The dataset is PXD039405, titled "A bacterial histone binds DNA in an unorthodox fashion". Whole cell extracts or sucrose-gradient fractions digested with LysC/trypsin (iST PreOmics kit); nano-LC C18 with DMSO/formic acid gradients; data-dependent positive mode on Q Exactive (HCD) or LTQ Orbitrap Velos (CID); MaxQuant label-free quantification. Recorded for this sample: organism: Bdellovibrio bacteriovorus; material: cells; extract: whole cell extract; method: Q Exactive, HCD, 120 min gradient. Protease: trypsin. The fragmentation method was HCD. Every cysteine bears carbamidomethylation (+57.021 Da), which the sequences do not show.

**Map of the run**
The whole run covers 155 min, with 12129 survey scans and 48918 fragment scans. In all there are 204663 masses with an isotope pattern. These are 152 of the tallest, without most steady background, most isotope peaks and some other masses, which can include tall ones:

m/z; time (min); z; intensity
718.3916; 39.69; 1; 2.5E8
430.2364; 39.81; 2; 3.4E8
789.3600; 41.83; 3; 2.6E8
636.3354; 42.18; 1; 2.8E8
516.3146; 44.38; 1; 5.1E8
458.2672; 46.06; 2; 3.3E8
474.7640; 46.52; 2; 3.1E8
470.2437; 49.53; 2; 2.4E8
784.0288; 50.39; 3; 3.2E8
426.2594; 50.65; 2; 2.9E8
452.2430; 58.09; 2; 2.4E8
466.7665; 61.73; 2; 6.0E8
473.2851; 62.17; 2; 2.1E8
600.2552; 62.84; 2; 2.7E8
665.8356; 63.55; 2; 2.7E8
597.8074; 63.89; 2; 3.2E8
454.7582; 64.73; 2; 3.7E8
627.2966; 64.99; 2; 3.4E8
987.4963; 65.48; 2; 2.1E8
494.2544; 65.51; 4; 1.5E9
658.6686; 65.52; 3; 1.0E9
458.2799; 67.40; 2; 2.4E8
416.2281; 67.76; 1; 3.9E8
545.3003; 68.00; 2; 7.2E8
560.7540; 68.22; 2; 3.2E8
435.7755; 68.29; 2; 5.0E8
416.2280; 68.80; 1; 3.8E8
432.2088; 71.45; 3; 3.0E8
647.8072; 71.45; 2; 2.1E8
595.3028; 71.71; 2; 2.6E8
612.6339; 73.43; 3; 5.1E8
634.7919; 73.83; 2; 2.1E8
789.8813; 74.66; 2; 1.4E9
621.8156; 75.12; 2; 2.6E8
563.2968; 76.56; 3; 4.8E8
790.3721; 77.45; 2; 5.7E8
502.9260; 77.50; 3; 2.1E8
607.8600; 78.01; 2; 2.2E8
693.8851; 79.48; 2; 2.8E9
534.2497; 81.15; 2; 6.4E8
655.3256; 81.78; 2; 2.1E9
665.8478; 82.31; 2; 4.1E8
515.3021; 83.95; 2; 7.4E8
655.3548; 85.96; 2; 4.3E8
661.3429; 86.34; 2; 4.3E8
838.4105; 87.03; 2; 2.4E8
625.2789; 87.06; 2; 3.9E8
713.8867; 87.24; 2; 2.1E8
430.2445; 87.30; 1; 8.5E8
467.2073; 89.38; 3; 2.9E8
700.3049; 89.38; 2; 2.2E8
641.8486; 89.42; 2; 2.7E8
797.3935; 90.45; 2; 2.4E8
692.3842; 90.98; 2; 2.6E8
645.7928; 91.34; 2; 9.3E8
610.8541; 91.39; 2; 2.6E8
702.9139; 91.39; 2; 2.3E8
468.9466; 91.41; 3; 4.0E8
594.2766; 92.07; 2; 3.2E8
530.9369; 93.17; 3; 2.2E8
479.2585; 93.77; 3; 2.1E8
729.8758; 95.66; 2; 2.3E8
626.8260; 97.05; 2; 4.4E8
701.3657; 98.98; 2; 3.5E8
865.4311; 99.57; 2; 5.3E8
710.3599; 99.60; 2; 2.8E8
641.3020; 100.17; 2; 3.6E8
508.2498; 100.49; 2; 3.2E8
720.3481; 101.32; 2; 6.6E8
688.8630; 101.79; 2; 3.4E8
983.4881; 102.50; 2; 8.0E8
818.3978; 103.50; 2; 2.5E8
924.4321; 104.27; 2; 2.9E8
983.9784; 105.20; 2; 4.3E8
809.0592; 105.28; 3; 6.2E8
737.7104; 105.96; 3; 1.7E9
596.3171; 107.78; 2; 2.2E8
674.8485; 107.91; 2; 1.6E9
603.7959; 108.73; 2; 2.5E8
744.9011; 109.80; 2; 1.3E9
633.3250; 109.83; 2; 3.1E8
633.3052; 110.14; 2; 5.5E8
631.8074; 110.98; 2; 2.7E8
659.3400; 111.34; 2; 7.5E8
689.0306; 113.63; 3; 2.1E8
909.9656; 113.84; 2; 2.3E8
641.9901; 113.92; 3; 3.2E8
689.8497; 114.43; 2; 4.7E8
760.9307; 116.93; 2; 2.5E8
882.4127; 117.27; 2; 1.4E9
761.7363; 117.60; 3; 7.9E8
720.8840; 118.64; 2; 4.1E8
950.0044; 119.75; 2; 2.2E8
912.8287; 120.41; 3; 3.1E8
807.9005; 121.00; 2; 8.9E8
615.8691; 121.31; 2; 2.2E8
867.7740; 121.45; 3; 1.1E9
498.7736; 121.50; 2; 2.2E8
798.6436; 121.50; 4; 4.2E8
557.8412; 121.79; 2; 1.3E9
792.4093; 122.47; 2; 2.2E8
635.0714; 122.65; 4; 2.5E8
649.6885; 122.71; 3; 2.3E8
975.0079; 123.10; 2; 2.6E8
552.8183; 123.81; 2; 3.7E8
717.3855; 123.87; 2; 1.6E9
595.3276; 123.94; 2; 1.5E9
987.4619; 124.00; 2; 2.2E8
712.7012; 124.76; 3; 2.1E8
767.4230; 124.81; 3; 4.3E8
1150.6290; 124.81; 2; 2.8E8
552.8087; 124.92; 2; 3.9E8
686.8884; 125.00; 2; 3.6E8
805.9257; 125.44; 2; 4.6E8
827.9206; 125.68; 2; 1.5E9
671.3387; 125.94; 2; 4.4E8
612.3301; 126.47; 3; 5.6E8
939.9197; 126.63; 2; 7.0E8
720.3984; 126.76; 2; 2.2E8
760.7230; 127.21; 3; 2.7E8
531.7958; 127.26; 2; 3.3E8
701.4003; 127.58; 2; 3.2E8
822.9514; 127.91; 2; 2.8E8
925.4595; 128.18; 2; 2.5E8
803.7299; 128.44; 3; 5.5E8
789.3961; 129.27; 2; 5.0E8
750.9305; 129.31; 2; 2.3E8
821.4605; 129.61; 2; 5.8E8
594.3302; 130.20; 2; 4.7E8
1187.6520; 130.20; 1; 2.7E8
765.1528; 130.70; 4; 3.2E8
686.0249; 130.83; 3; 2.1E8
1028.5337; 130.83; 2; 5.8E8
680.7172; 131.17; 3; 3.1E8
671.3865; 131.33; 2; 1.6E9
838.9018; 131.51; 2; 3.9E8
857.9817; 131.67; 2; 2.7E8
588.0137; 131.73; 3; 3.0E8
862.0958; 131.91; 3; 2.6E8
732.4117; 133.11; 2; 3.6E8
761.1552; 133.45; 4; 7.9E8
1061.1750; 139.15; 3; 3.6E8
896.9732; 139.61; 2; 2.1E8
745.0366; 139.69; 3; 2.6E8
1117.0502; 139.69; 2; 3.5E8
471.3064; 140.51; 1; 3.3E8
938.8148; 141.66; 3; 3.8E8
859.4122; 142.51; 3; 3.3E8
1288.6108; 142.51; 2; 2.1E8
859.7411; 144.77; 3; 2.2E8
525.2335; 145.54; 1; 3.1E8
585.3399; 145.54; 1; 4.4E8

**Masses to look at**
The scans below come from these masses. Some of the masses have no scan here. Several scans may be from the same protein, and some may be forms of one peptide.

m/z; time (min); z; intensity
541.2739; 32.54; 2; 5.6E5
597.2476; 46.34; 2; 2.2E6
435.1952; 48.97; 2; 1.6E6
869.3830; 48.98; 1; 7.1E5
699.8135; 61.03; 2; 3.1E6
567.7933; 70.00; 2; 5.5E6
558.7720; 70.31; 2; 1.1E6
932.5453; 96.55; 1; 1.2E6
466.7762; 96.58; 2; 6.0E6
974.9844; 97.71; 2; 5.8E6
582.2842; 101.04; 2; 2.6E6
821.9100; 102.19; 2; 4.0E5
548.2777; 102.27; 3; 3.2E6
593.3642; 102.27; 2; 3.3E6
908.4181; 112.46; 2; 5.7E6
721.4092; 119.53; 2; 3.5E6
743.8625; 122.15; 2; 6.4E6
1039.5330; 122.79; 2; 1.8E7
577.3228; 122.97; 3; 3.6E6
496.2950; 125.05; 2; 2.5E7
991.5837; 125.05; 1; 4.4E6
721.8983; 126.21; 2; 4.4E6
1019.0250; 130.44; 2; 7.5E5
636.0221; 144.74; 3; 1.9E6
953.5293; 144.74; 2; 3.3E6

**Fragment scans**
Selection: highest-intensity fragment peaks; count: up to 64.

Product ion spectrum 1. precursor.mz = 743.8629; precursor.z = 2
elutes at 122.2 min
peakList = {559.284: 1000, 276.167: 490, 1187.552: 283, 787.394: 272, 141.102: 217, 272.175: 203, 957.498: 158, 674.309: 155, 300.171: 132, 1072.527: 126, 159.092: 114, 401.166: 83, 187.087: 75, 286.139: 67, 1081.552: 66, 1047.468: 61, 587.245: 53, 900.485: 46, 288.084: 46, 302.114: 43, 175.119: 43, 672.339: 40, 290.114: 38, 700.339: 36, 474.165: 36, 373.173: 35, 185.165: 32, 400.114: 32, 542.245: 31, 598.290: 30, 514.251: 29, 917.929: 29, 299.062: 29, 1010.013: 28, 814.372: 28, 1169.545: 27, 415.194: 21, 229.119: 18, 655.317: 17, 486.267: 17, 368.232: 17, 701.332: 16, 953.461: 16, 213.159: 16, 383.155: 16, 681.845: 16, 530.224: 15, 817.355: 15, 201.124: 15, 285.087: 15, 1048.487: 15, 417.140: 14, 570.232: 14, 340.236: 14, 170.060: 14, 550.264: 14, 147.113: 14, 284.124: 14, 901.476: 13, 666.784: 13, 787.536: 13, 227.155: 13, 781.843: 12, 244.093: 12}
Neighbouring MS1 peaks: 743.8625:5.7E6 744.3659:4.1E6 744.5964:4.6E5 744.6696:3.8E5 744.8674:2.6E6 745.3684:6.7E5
Annotated peaks:
m/z 175.119: y1
m/z 276.167: y2
m/z 559.284: y5
m/z 674.309: y6
m/z 787.394: y7
m/z 900.485: y8
m/z 957.498: y9
m/z 1072.527: y10
m/z 1187.552: y11
m/z 300.171: b2
m/z 415.194: b3
m/z 530.224: b4
m/z 587.245: b5
m/z 1169.545: y11-H2O
m/z 272.175: a2
m/z 201.124: int. ID-CO
m/z 229.119: int. ID
m/z 284.124: int. DPA
m/z 286.139: int. DGI
m/z 288.084: int. DDG
m/z 302.114: int. WD
m/z 401.166: int. DDGI
m/z 417.140: int. WDD
m/z 474.165: int. WDDG
m/z 159.092: imm(W)
Peptide call: IWDDGIIDPADTR, probability 0.50; else LWDDGIIDPADTR, probability 0.50
Source protein: 3-methylcrotonoyl-CoA carboxylase beta subunit (mccB, Q6MHG5)

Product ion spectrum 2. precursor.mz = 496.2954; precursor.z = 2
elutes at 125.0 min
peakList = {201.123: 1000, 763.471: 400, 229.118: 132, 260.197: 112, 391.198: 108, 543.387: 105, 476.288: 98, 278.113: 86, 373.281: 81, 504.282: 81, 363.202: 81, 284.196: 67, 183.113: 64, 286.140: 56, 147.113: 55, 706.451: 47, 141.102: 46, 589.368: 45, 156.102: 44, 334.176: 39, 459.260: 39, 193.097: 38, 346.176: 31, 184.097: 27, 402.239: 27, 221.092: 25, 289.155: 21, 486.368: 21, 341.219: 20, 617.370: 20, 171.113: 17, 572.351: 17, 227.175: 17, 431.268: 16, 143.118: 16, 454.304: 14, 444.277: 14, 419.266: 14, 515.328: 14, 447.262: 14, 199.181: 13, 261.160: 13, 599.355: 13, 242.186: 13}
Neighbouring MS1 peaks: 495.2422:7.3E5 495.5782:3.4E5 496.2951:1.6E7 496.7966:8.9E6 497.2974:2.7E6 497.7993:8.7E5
Annotated peaks:
m/z 147.113: y1
m/z 260.197: y2
m/z 373.281: y3
m/z 486.368: y4
m/z 543.387: y5
m/z 706.451: y6
m/z 763.471: y7
m/z 229.118: b2
m/z 286.140: b3
m/z 242.186: y2-H2O
m/z 201.123: a2
m/z 143.118: int. LG-CO
m/z 171.113: int. LG
m/z 193.097: int. GY-CO
m/z 199.181: int. LL-CO
m/z 221.092: int. GY
m/z 227.175: int. LL
m/z 278.113: int. GYG
m/z 284.196: int. GLL
m/z 334.176: int. LGY
m/z 391.198: int. LGYG
m/z 447.262: int. YGLL
Peptide call: DLGYGLLLK, probability 0.99
Source protein: Cytochrome bd-I ubiquinol oxidase subunit 1 (cydA, P0ABJ9, Escherichia coli)

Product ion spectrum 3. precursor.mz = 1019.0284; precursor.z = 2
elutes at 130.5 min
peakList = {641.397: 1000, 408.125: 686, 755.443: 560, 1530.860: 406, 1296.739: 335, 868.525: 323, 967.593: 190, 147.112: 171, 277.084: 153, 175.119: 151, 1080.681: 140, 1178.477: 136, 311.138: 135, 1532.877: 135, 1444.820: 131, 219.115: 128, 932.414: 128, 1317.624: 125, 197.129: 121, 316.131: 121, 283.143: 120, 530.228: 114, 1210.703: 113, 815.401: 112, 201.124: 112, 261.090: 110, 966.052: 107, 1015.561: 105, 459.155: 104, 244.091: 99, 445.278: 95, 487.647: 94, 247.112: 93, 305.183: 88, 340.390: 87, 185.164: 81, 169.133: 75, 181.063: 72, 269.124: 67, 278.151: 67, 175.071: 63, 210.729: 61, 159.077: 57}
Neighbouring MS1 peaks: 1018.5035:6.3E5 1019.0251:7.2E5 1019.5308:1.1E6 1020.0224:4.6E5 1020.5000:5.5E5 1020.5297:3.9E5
Annotated peaks:
m/z 147.112: y1
m/z 445.278: y4
m/z 641.397: y6
m/z 755.443: y7
m/z 868.525: y8
m/z 967.593: y9
m/z 1080.681: y10
m/z 1296.739: y12
m/z 1530.860: y14
m/z 277.084: b2
m/z 408.125: b3
m/z 530.228: b5-CH4SO
m/z 169.133: int. PV-CO
m/z 197.129: int. PV
m/z 261.090: int. EM
Peptide call: M[+15.9949]EMVSFSELVLNPVAQVK, probability 0.65; else MEM[+15.9949]VSFSELVLNPVAQVK, probability 0.30
Source protein: Cytochrome bd-I ubiquinol oxidase subunit 1 (cydA, P0ABJ9, Escherichia coli)

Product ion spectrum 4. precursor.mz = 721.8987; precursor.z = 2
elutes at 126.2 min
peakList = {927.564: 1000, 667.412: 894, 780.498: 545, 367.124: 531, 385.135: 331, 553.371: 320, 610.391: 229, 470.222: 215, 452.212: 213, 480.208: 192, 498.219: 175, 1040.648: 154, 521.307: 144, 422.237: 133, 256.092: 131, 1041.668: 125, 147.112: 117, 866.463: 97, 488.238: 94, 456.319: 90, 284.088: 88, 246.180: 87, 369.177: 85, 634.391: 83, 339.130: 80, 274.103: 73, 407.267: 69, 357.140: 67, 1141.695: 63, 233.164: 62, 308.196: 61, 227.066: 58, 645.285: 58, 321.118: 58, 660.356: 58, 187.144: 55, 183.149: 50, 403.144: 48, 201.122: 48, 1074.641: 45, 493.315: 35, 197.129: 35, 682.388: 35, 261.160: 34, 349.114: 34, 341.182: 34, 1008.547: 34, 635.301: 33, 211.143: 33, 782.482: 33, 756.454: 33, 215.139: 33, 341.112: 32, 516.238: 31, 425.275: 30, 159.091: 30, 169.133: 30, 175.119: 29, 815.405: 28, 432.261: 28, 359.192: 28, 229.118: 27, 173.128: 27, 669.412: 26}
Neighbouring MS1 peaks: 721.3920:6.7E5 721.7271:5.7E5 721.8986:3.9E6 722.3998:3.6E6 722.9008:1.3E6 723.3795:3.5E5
Annotated peaks:
m/z 147.112: y1
m/z 246.180: y2
m/z 456.319: y4
m/z 553.371: y5
m/z 610.391: y6
m/z 667.412: y7
m/z 780.498: y8
m/z 927.564: y9
m/z 1040.648: y10
m/z 1141.695: y11
m/z 403.144: b4
m/z 227.066: b2-H2O
m/z 284.088: b3-H2O
m/z 385.135: b4-H2O
m/z 498.219: b5-H2O
m/z 645.285: b6-H2O
m/z 274.103: a3
m/z 183.149: int. PL-CO
m/z 187.144: int. TI-CO
m/z 197.129: int. TI-H2O
m/z 211.143: int. PL
m/z 215.139: int. TI
m/z 233.164: int. IF-CO
m/z 261.160: int. IF
m/z 308.196: int. PPL
m/z 407.267: int. PPLV
Peptide call: EN[+0.9840]GTIFLGGPPLVK, probability 0.98
Source protein: 3-methylcrotonoyl-CoA carboxylase beta subunit (mccB, Q6MHG5)

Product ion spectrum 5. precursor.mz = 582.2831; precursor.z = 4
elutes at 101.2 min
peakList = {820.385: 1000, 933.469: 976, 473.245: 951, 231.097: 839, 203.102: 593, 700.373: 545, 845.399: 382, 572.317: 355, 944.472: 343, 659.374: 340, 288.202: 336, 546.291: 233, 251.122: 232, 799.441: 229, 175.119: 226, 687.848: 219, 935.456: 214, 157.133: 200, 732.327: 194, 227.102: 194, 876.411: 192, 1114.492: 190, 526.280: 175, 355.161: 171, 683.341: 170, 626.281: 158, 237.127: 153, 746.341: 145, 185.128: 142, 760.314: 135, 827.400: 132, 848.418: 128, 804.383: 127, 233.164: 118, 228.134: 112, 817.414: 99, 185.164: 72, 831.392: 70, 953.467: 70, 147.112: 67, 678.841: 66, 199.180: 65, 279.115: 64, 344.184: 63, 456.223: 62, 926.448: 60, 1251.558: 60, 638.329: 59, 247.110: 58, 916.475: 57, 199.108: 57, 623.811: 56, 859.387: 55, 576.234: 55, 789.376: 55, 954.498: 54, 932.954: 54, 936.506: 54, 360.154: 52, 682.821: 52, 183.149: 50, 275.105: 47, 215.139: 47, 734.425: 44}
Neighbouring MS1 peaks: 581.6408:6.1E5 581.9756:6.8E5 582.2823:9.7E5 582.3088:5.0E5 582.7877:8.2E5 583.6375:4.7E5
Annotated peaks: none
Peptide call: unassigned

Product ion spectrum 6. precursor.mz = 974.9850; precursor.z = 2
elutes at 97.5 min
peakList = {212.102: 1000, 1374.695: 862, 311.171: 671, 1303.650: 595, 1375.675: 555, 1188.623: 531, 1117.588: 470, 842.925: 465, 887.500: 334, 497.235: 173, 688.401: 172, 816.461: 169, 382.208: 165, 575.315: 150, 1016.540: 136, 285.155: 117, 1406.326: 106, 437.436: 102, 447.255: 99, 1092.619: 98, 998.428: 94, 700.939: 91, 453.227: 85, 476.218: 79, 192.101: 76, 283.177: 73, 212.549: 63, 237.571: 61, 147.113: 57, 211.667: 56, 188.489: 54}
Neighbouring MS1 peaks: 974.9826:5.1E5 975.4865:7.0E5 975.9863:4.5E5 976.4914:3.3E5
Annotated peaks:
m/z 147.113: y1
m/z 447.255: y4
m/z 575.315: y5
m/z 688.401: y6
m/z 816.461: y7
m/z 887.500: y8
m/z 1016.540: y9
m/z 1117.588: y10
m/z 1188.623: y11
m/z 1303.650: y12
m/z 1374.695: y13
m/z 842.925: y16^2
m/z 476.218: b4
m/z 212.102: int. PN
m/z 285.155: int. NVA
m/z 311.171: int. PNV
m/z 382.208: int. PNVA
m/z 497.235: int. PNVAD
Peptide call: YTPNVADATEAQIQQATK, probability 0.99
Source protein: Cytochrome bd-I ubiquinol oxidase subunit 1 (cydA, P0ABJ9, Escherichia coli)

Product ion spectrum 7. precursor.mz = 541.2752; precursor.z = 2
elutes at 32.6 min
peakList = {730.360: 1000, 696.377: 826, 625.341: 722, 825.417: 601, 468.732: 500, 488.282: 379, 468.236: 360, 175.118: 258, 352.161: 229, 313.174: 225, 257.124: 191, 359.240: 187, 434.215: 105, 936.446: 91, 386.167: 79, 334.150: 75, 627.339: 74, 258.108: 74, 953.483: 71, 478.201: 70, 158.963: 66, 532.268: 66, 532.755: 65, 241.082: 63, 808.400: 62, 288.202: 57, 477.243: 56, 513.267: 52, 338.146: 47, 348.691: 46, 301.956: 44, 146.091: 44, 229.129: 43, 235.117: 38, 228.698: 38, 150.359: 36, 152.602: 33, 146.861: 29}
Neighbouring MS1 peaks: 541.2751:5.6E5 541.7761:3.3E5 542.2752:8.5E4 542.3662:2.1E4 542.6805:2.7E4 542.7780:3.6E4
Annotated peaks:
m/z 175.118: y1
m/z 288.202: y2
m/z 359.240: y3
m/z 488.282: y4
m/z 625.341: y5
m/z 313.174: y5^2
m/z 696.377: y6
m/z 348.691: y6^2
m/z 825.417: y7
m/z 953.483: y8
m/z 477.243: y8^2
m/z 257.124: b3
m/z 386.167: b4
m/z 808.400: y7-NH3
m/z 936.446: y8-NH3
m/z 468.236: y8-H2O^2
m/z 468.732: y8-NH3^2
m/z 229.129: a3
m/z 532.268: prec-H2O^2
m/z 532.755: prec-NH3^2
m/z 258.108: int. QE
m/z 338.146: int. EAH
Peptide call: GAQEAHEAIR, probability 0.90

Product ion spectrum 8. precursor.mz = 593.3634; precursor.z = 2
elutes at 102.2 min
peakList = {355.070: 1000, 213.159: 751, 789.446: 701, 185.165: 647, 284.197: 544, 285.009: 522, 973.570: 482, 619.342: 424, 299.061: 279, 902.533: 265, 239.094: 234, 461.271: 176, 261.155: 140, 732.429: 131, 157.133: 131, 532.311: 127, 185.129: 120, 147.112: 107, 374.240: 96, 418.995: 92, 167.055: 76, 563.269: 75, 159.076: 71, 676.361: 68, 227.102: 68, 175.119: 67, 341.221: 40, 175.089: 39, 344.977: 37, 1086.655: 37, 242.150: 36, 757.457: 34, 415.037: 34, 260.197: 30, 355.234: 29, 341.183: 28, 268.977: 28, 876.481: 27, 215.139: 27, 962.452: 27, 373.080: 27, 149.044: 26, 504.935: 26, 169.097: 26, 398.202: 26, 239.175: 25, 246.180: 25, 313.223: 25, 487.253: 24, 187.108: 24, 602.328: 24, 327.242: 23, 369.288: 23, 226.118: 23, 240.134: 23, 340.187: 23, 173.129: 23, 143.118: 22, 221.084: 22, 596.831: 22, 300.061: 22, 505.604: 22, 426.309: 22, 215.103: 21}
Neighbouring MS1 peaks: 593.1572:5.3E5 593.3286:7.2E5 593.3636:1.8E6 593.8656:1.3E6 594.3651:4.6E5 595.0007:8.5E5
Annotated peaks:
m/z 147.112: y1
m/z 261.155: y2
m/z 374.240: y3
m/z 461.271: y4
m/z 532.311: y5
m/z 619.342: y6
m/z 732.429: y7
m/z 789.446: y8
m/z 902.533: y9
m/z 973.570: y10
m/z 1086.655: y11
m/z 213.159: b2
m/z 284.197: b3
m/z 185.165: a2
m/z 157.133: int. LA-CO
m/z 159.076: int. SA
m/z 185.129: int. LA
m/z 242.150: int. ALG
m/z 355.234: int. LALG
Peptide call: VLALGISASLNK, probability 0.99
Source protein: 3-methylcrotonoyl-CoA carboxylase beta subunit (mccB, Q6MHG5)

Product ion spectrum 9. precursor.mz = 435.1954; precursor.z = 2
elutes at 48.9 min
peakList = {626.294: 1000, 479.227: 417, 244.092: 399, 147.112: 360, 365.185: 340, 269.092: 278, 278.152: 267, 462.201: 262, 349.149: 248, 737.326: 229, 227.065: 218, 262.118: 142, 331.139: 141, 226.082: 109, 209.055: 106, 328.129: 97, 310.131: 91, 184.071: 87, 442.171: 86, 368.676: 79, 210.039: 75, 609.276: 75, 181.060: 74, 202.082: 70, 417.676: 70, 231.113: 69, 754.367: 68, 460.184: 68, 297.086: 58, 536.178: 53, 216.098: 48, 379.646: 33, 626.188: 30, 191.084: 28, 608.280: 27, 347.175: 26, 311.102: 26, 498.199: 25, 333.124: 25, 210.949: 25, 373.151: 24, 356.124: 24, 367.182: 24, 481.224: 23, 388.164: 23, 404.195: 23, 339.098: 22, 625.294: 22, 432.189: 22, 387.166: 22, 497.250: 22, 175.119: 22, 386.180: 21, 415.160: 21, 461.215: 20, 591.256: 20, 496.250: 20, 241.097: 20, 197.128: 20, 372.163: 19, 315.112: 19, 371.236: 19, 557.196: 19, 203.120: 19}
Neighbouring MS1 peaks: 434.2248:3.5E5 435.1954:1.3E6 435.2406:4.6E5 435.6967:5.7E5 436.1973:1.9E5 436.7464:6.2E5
Annotated peaks:
m/z 147.112: y1
m/z 278.152: y2
m/z 365.185: y3
m/z 479.227: y4
m/z 626.294: y5
m/z 244.092: b2
m/z 347.175: y3-H2O
m/z 461.215: y4-H2O
m/z 462.201: y4-NH3
m/z 231.113: y4-H2O^2
m/z 608.280: y5-H2O
m/z 737.326: y6-NH3
m/z 368.676: y6-H2O^2
m/z 226.082: b2-H2O
m/z 227.065: b2-NH3
m/z 373.151: b3-H2O
m/z 216.098: a2
m/z 184.071: int. NS-H2O
m/z 202.082: int. NS
m/z 262.118: int. FN
m/z 315.112: int. NSM-H2O
m/z 331.139: int. FNS-H2O
m/z 333.124: int. NSM
m/z 349.149: int. FNS
Peptide call: DQFNSMK, probability 0.99
Source protein: Cytochrome bd-I ubiquinol oxidase subunit 1 (cydA, P0ABJ9, Escherichia coli)

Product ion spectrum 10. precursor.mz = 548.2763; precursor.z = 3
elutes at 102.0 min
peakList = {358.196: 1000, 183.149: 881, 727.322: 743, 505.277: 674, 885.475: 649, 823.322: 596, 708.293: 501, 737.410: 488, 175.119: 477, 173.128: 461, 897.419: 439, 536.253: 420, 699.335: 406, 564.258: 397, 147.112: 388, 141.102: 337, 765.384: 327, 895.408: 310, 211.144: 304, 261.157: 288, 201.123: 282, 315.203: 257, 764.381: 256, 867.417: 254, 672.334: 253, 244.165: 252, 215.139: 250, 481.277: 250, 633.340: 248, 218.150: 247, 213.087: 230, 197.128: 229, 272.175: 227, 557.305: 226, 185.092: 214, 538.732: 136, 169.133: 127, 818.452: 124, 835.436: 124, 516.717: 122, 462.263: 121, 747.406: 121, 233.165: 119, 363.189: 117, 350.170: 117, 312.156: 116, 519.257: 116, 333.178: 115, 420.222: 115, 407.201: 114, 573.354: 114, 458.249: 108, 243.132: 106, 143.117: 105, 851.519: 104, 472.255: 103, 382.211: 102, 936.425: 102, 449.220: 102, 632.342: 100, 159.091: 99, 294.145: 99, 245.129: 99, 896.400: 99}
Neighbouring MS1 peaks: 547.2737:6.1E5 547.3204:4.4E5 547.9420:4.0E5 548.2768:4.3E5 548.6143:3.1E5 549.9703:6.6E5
Annotated peaks:
m/z 147.112: y1
m/z 261.157: y2
m/z 505.277: y4
m/z 747.406: y6
m/z 818.452: y7
m/z 458.249: y8^2
m/z 564.258: b4
m/z 727.322: b5
m/z 895.408: b7
m/z 867.417: a7
Peptide call: MREFYPALEPFNK via the M+1 peak, probability 0.90

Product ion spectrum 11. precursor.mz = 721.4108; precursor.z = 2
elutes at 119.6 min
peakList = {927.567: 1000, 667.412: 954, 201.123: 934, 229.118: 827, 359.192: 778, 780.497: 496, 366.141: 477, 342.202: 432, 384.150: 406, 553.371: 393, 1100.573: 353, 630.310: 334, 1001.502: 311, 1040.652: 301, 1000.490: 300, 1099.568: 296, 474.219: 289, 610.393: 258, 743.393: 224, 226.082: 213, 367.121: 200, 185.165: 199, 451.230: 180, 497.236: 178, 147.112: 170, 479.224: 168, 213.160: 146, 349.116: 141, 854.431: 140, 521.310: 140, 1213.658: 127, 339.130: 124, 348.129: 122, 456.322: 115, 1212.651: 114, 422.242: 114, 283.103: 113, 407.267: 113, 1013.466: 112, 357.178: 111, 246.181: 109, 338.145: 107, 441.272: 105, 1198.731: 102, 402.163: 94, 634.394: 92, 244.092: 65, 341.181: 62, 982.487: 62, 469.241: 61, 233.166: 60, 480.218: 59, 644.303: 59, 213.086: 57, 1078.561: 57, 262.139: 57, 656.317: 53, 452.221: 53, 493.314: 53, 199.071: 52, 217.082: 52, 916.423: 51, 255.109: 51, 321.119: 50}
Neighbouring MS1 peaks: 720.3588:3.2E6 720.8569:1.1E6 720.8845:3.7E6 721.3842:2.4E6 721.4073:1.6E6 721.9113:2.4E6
Against scan 4, the neutral mass is about 0.98 Da lighter. The peaks in common include that scan's y2, y4, y5, y6, y7, y8, y9 and y10. Moved by the same mass: scan 4's b4 to 402.163.
Annotated peaks:
m/z 147.112: y1
m/z 246.181: y2
m/z 456.322: y4
m/z 553.371: y5
m/z 610.393: y6
m/z 667.412: y7
m/z 780.497: y8
m/z 927.567: y9
m/z 1040.652: y10
m/z 1198.731: y12
m/z 244.092: b2
m/z 402.163: b4
m/z 226.082: b2-H2O
m/z 283.103: b3-H2O
m/z 384.150: b4-H2O
m/z 497.236: b5-H2O
m/z 644.303: b6-H2O
m/z 407.267: int. PPLV
Peptide call: ENGTIFLGGPPLVK, probability 0.90
Source protein: 3-methylcrotonoyl-CoA carboxylase beta subunit (mccB, Q6MHG5)
Probable second peptide in the scan: DIIVEQLGVDPDK (2+), giving b2 229.118, y2 262.139, b3 342.202, y3 359.192, b4 441.272, y4 474.219, y6 630.310, y7 743.393, y9 1000.490, y10 1099.568, y11 1212.651

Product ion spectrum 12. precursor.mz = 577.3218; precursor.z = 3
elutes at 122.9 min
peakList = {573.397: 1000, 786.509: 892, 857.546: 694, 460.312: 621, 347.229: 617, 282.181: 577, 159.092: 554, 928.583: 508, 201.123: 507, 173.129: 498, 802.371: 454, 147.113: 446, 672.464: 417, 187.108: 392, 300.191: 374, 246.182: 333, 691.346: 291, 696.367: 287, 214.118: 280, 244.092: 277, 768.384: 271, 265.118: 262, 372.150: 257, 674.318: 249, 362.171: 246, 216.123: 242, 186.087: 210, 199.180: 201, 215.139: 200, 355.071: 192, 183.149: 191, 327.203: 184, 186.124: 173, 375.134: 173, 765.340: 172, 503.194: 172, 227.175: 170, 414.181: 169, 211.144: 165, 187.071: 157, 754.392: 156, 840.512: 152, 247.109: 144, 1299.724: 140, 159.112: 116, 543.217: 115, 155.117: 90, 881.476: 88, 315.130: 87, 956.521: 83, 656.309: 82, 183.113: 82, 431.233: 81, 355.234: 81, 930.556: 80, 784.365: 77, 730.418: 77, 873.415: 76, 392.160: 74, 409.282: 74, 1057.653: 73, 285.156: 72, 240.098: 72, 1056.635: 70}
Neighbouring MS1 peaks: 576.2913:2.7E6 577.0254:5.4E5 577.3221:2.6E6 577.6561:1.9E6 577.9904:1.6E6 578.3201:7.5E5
Annotated peaks:
m/z 147.113: y1
m/z 246.182: y2
m/z 347.229: y3
m/z 460.312: y4
m/z 573.397: y5
m/z 672.464: y6
m/z 786.509: y7
m/z 857.546: y8
m/z 928.583: y9
m/z 1056.635: y10
m/z 1299.724: y13
m/z 201.123: b2
m/z 300.191: b3
m/z 431.233: b4
m/z 674.318: b7
m/z 802.371: b8
m/z 873.415: b9
m/z 840.512: y8-NH3
m/z 183.113: b2-H2O
m/z 282.181: b3-H2O
m/z 656.309: b7-H2O
m/z 784.365: b8-H2O
m/z 173.129: a2
m/z 159.112: int. SV-CO
m/z 186.087: int. AN
m/z 186.124: int. NV-CO
m/z 187.071: int. GE
m/z 187.108: int. SV
m/z 199.180: int. LL-CO
m/z 214.118: int. NV
m/z 215.139: int. LT
m/z 227.175: int. LL
m/z 244.092: int. GGE
m/z 285.156: int. ANV
m/z 315.130: int. GEQ
m/z 327.203: int. NVL
m/z 372.150: int. GGEQ
m/z 375.134: int. MGGE
Peptide call: ISVMGGEQAANVLLTVK, probability 0.99
Source protein: 3-methylcrotonoyl-CoA carboxylase beta subunit (mccB, Q6MHG5)

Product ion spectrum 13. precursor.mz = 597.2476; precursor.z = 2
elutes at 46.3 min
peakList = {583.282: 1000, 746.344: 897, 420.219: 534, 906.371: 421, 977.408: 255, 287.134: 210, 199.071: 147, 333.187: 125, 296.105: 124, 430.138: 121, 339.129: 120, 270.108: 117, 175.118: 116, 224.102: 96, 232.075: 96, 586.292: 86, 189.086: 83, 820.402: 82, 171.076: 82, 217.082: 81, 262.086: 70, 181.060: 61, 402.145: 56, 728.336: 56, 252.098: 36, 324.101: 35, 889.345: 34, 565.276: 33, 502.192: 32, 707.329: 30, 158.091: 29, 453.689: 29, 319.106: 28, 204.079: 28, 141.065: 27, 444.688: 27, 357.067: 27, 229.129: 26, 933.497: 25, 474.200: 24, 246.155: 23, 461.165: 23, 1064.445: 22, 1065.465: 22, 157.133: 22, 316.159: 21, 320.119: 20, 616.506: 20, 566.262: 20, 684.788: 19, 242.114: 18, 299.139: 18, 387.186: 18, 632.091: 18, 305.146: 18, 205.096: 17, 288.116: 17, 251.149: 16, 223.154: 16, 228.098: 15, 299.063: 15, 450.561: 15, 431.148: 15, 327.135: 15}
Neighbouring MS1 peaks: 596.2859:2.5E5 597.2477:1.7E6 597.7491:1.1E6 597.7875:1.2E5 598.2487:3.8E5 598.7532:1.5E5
Annotated peaks:
m/z 175.118: y1
m/z 246.155: y2
m/z 333.187: y3
m/z 420.219: y4
m/z 583.282: y5
m/z 746.344: y6
m/z 906.371: y7
m/z 453.689: y7^2
m/z 977.408: y8
m/z 1064.445: y9
m/z 217.082: b2
m/z 288.116: b3
m/z 158.091: y1-NH3
m/z 229.129: y2-NH3
m/z 316.159: y3-NH3
m/z 565.276: y5-H2O
m/z 728.336: y6-H2O
m/z 889.345: y7-NH3
m/z 444.688: y7-H2O^2
m/z 199.071: b2-H2O
m/z 270.108: b3-H2O
m/z 430.138: b4-H2O
m/z 189.086: a2
m/z 204.079: int. AC-CO
m/z 232.075: int. AC
m/z 296.105: int. CY-CO
m/z 299.139: int. YY-CO
m/z 319.106: int. SAC
m/z 324.101: int. CY
m/z 327.135: int. YY
Peptide call: ESACYYSSAR, probability 0.99
Source protein: 3-methylcrotonoyl-CoA carboxylase beta subunit (mccB, Q6MHG5)

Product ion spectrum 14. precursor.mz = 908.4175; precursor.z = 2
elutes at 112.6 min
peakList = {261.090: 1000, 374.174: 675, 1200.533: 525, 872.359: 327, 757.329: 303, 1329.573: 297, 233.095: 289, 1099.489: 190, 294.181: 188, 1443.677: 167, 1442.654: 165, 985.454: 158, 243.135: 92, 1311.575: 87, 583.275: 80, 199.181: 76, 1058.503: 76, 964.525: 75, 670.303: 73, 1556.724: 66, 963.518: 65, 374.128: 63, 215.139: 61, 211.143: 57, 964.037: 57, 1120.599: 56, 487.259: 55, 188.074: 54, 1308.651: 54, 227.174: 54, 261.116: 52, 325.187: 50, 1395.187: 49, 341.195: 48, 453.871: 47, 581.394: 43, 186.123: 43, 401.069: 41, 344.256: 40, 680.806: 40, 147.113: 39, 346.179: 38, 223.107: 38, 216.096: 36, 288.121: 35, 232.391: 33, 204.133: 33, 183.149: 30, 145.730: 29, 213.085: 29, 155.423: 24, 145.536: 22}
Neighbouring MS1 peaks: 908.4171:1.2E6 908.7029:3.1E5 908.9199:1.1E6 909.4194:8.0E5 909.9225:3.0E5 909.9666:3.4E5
Annotated peaks:
m/z 147.113: y1
m/z 294.181: y2
m/z 583.275: y5
m/z 670.303: y6
m/z 757.329: y7
m/z 872.359: y8
m/z 985.454: y9
m/z 1099.489: y10
m/z 1200.533: y11
m/z 1329.573: y12
m/z 1442.654: y13
m/z 261.090: b2
m/z 374.174: b3
m/z 487.259: b4
m/z 1311.575: y12-H2O
m/z 233.095: a2
m/z 346.179: a3
m/z 199.181: int. IL-CO
m/z 215.139: int. EI-CO
m/z 216.096: int. TN
m/z 227.174: int. IL
m/z 243.135: int. EI
Peptide call: MEILETNIDSSSSDFK, probability 0.99
Source protein: 3-methylcrotonoyl-CoA carboxylase beta subunit (mccB, Q6MHG5)

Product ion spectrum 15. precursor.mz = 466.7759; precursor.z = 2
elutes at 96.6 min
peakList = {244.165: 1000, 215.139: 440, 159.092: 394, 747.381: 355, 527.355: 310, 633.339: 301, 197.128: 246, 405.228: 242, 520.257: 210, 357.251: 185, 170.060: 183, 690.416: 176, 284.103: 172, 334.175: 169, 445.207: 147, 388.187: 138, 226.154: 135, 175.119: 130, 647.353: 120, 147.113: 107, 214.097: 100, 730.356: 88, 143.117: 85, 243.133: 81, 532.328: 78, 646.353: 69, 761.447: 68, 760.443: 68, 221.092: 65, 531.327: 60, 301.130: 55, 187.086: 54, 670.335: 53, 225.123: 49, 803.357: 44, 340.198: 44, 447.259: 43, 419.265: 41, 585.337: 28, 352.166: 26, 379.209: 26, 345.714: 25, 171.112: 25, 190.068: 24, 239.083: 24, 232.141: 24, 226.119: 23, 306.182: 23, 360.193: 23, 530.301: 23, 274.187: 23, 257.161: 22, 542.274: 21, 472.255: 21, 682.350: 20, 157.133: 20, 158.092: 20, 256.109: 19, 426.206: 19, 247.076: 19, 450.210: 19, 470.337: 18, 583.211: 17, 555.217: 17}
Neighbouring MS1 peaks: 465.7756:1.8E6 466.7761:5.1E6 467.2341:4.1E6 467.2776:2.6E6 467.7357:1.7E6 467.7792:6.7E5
Annotated peaks:
m/z 147.113: y1
m/z 244.165: y2
m/z 357.251: y3
m/z 470.337: y4
m/z 527.355: y5
m/z 690.416: y6
m/z 345.714: y6^2
m/z 243.133: b2
m/z 226.154: y2-H2O
m/z 225.123: b2-H2O
m/z 388.187: b3-H2O
m/z 445.207: b4-H2O
m/z 215.139: a2
m/z 334.175: int. LYG
m/z 447.259: int. LYGI
Peptide call: ELYGIIPK, probability 0.99
Source protein: 3-methylcrotonoyl-CoA carboxylase beta subunit (mccB, Q6MHG5)
Probable second peptide in the scan: WNIDMVR (2+), giving y1 175.119, y2 274.187, b2 301.130, y3 405.228, y4 520.257, y5 633.339, y6 747.381

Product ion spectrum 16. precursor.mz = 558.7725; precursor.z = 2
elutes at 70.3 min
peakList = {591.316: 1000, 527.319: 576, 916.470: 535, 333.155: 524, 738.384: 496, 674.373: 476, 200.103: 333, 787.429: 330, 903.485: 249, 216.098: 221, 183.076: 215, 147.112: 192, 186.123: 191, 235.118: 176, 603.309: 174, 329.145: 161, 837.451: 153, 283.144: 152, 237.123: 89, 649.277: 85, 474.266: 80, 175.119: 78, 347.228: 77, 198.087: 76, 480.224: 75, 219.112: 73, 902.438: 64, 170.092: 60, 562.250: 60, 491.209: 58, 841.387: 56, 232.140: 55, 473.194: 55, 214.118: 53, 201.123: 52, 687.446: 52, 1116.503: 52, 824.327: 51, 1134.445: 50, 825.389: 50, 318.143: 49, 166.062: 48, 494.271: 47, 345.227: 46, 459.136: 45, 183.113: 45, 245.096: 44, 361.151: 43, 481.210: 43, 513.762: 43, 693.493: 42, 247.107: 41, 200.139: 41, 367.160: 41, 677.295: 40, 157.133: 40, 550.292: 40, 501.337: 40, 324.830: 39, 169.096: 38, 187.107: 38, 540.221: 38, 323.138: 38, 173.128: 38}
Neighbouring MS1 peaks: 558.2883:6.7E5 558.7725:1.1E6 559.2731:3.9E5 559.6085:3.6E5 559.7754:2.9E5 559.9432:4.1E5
Annotated peaks:
m/z 147.112: y1
m/z 347.228: y3
m/z 591.316: y5
m/z 738.384: y6
m/z 216.098: b3
m/z 527.319: y5-CH4SO
m/z 837.451: y7-CH4SO
m/z 198.087: b3-H2O
m/z 361.151: b4-H2O
Peptide call: GGTYFPM[+15.9949]TVK, probability 0.99
Source protein: 3-methylcrotonoyl-CoA carboxylase beta subunit (mccB, Q6MHG5)
Probable second peptide in the scan: AQELAEELGR (2+), giving y1 175.119, b2 200.103, y2 232.140, b3 329.145, y3 345.227, y4 474.266, y5 603.309, y7 787.429, y8 916.470

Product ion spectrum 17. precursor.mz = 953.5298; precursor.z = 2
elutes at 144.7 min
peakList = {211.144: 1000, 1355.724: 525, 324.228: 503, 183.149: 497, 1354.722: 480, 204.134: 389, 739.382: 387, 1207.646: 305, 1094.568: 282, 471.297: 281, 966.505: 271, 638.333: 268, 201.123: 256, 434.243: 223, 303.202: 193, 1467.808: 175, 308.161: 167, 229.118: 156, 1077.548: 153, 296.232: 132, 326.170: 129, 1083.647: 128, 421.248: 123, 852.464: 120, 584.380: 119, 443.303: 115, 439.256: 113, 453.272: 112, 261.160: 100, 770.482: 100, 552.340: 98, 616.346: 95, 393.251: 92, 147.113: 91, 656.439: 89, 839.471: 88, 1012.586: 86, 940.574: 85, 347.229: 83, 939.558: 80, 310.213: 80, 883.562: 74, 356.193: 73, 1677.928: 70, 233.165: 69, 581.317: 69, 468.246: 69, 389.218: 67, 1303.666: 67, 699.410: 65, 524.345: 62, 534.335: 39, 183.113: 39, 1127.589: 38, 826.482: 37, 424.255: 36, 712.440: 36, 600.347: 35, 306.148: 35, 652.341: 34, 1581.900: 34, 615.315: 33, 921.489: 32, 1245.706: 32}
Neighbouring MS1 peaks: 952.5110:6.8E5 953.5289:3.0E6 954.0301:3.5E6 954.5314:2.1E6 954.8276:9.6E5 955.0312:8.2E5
Annotated peaks:
m/z 147.113: y1
m/z 204.134: y2
m/z 303.202: y3
m/z 434.243: y4
m/z 581.317: y5
m/z 638.333: y6
m/z 739.382: y7
m/z 852.464: y8
m/z 966.505: y9
m/z 1094.568: y10
m/z 1207.646: y11
m/z 1354.722: y12
m/z 1467.808: y13
m/z 1677.928: y15
m/z 839.471: y15^2
m/z 229.118: b2
m/z 326.170: b3
m/z 439.256: b4
m/z 552.340: b5
m/z 699.410: b6
m/z 1077.548: y10-NH3
m/z 308.161: b3-H2O
m/z 421.248: b4-H2O
m/z 534.335: b5-H2O
m/z 201.123: a2
m/z 524.345: a5
m/z 183.149: int. PL-CO
m/z 211.144: int. PL
m/z 233.165: int. IF-CO
m/z 261.160: int. IF
m/z 306.148: int. TGF
m/z 310.213: int. VPL
m/z 324.228: int. PLI
m/z 356.193: int. LQN
m/z 389.218: int. FLQ
m/z 471.297: int. PLIF
m/z 584.380: int. PLIFL
m/z 712.440: int. PLIFLQ
m/z 1355.724: y12+i
Peptide call: EVPLIFLQNITGFMVGK, probability 0.99
Source protein: 3-methylcrotonoyl-CoA carboxylase beta subunit (mccB, Q6MHG5)

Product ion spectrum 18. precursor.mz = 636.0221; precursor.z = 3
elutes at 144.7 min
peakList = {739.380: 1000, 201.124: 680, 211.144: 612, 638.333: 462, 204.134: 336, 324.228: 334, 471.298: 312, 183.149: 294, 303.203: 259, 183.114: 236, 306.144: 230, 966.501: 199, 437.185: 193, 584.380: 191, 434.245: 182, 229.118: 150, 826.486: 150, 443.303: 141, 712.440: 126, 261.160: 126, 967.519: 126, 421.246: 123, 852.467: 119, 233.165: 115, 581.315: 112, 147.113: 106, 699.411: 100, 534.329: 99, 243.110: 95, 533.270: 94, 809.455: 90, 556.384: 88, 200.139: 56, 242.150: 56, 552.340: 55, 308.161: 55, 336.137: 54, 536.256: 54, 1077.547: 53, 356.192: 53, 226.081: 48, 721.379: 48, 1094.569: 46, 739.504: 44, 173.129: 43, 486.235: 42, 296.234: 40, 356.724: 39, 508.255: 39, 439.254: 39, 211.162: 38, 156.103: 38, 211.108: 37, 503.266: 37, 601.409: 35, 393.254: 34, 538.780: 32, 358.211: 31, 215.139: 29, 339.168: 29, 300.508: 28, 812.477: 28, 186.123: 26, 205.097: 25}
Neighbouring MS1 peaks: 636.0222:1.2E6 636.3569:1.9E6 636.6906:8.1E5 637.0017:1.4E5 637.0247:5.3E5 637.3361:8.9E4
Same neutral mass as scan 17, at another charge and at about the same time. Recurring here: that scan's y3, y4, y5, y6, y7, y8, y9 and y10.
Annotated peaks:
m/z 147.113: y1
m/z 204.134: y2
m/z 303.203: y3
m/z 434.245: y4
m/z 581.315: y5
m/z 638.333: y6
m/z 739.380: y7
m/z 852.467: y8
m/z 966.501: y9
m/z 1094.569: y10
m/z 229.118: b2
m/z 439.254: b4
m/z 552.340: b5
m/z 699.411: b6
m/z 186.123: y2-H2O
m/z 721.379: y7-H2O
m/z 1077.547: y10-NH3
m/z 538.780: y10-H2O^2
m/z 211.108: b2-H2O
m/z 308.161: b3-H2O
m/z 421.246: b4-H2O
m/z 534.329: b5-H2O
m/z 201.124: a2
m/z 183.149: int. PL-CO
m/z 205.097: int. GF
m/z 211.144: int. PL
m/z 215.139: int. IT
m/z 233.165: int. IF-CO
m/z 242.150: int. LQ
m/z 243.110: int. QN
m/z 261.160: int. IF
m/z 306.144: int. TGF
m/z 324.228: int. PLI
m/z 336.137: int. GFM
m/z 356.192: int. LQN
m/z 437.185: int. TGFM
m/z 471.298: int. PLIF
m/z 584.380: int. PLIFL
m/z 712.440: int. PLIFLQ
Peptide call: EVPLIFLQNITGFMVGK, probability 0.99
Source protein: 3-methylcrotonoyl-CoA carboxylase beta subunit (mccB, Q6MHG5)

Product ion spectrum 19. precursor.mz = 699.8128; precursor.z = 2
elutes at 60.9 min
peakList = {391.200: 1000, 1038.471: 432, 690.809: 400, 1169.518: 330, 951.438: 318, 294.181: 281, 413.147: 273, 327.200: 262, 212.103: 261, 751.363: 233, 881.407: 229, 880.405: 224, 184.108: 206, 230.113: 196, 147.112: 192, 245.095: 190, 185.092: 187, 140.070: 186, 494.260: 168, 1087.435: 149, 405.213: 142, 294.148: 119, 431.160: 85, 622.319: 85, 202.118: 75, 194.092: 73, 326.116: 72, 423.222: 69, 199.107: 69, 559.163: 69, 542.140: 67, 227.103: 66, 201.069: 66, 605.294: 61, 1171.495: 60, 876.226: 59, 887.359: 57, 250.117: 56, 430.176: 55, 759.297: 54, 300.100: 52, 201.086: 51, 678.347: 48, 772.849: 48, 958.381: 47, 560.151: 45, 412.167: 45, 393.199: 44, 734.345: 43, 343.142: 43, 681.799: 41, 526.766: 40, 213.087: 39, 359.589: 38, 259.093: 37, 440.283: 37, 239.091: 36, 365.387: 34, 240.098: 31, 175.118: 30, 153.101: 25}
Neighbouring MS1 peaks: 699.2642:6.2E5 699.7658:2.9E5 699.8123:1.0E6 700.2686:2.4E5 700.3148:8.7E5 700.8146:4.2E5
Annotated peaks:
m/z 147.112: y1
m/z 294.181: y2
m/z 423.222: y3
m/z 494.260: y4
m/z 622.319: y5
m/z 751.363: y6
m/z 880.405: y7
m/z 951.438: y8
m/z 1038.471: y9
m/z 1169.518: y10
m/z 230.113: b2
m/z 405.213: y3-H2O
m/z 605.294: y5-NH3
m/z 212.103: b2-H2O
m/z 213.087: b2-NH3
m/z 343.142: b3-H2O
m/z 430.176: b4-H2O
m/z 431.160: b4-NH3
m/z 759.297: b7-H2O
m/z 887.359: b8-H2O
m/z 958.381: b9-H2O
m/z 1087.435: b10-H2O
m/z 202.118: a2
m/z 690.809: prec-H2O^2
m/z 201.086: int. AE
m/z 259.093: int. EE
m/z 881.407: y7+i
Peptide call: QTMSAEEQAEFK, probability 0.99
Source protein: 3-methylcrotonoyl-CoA carboxylase beta subunit (mccB, Q6MHG5)

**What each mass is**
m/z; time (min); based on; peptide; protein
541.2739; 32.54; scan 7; GAQEAHEAIR; -
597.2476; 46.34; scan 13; ESACYYSSAR; mccB
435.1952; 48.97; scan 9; DQFNSMK; cydA
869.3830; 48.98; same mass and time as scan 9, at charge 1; DQFNSMK; cydA
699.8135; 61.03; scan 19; QTMSAEEQAEFK; mccB
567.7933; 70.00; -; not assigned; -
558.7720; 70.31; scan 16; GGTYFPM[+15.9949]TVK; mccB
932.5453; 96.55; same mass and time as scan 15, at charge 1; ELYGIIPK; mccB
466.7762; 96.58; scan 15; ELYGIIPK; mccB
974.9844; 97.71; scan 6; YTPNVADATEAQIQQATK; cydA
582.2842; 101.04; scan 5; not assigned; -
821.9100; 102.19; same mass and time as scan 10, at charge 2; MREFYPALEPFNK via the M+1 peak; -
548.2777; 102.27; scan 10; MREFYPALEPFNK via the M+1 peak; -
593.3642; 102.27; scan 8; VLALGISASLNK; mccB
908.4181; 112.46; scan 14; MEILETNIDSSSSDFK; mccB
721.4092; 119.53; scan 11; ENGTIFLGGPPLVK; mccB
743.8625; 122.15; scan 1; IWDDGIIDPADTR (I or L uncertain); mccB
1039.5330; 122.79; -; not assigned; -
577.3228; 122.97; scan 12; ISVMGGEQAANVLLTVK; mccB
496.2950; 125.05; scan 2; DLGYGLLLK; cydA
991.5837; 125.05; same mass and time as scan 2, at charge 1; DLGYGLLLK; cydA
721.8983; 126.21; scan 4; EN[+0.9840]GTIFLGGPPLVK; mccB
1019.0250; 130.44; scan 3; M[+15.9949]EMVSFSELVLNPVAQVK (site uncertain); cydA
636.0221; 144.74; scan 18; EVPLIFLQNITGFMVGK; mccB
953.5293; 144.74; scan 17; EVPLIFLQNITGFMVGK; mccB

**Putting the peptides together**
- Scans 1, 4, 8, 11, 12, 13, 14, 15, 16, 17, 18 and 19: 10 peptides of 3-methylcrotonoyl-CoA carboxylase beta subunit (mccB, Q6MHG5). These scans cover residues 1-16, 114-123, 207-220, 288-295, 367-383, 442-458, 467-478, 488-510 and 512-523 of its 535 residues.
- Scans 2, 3, 6 and 9: 4 peptides of Cytochrome bd-I ubiquinol oxidase subunit 1 (cydA, P0ABJ9, Escherichia coli). These scans cover residues 166-183, 342-348, 350-358 and 360-377 of its 522 residues.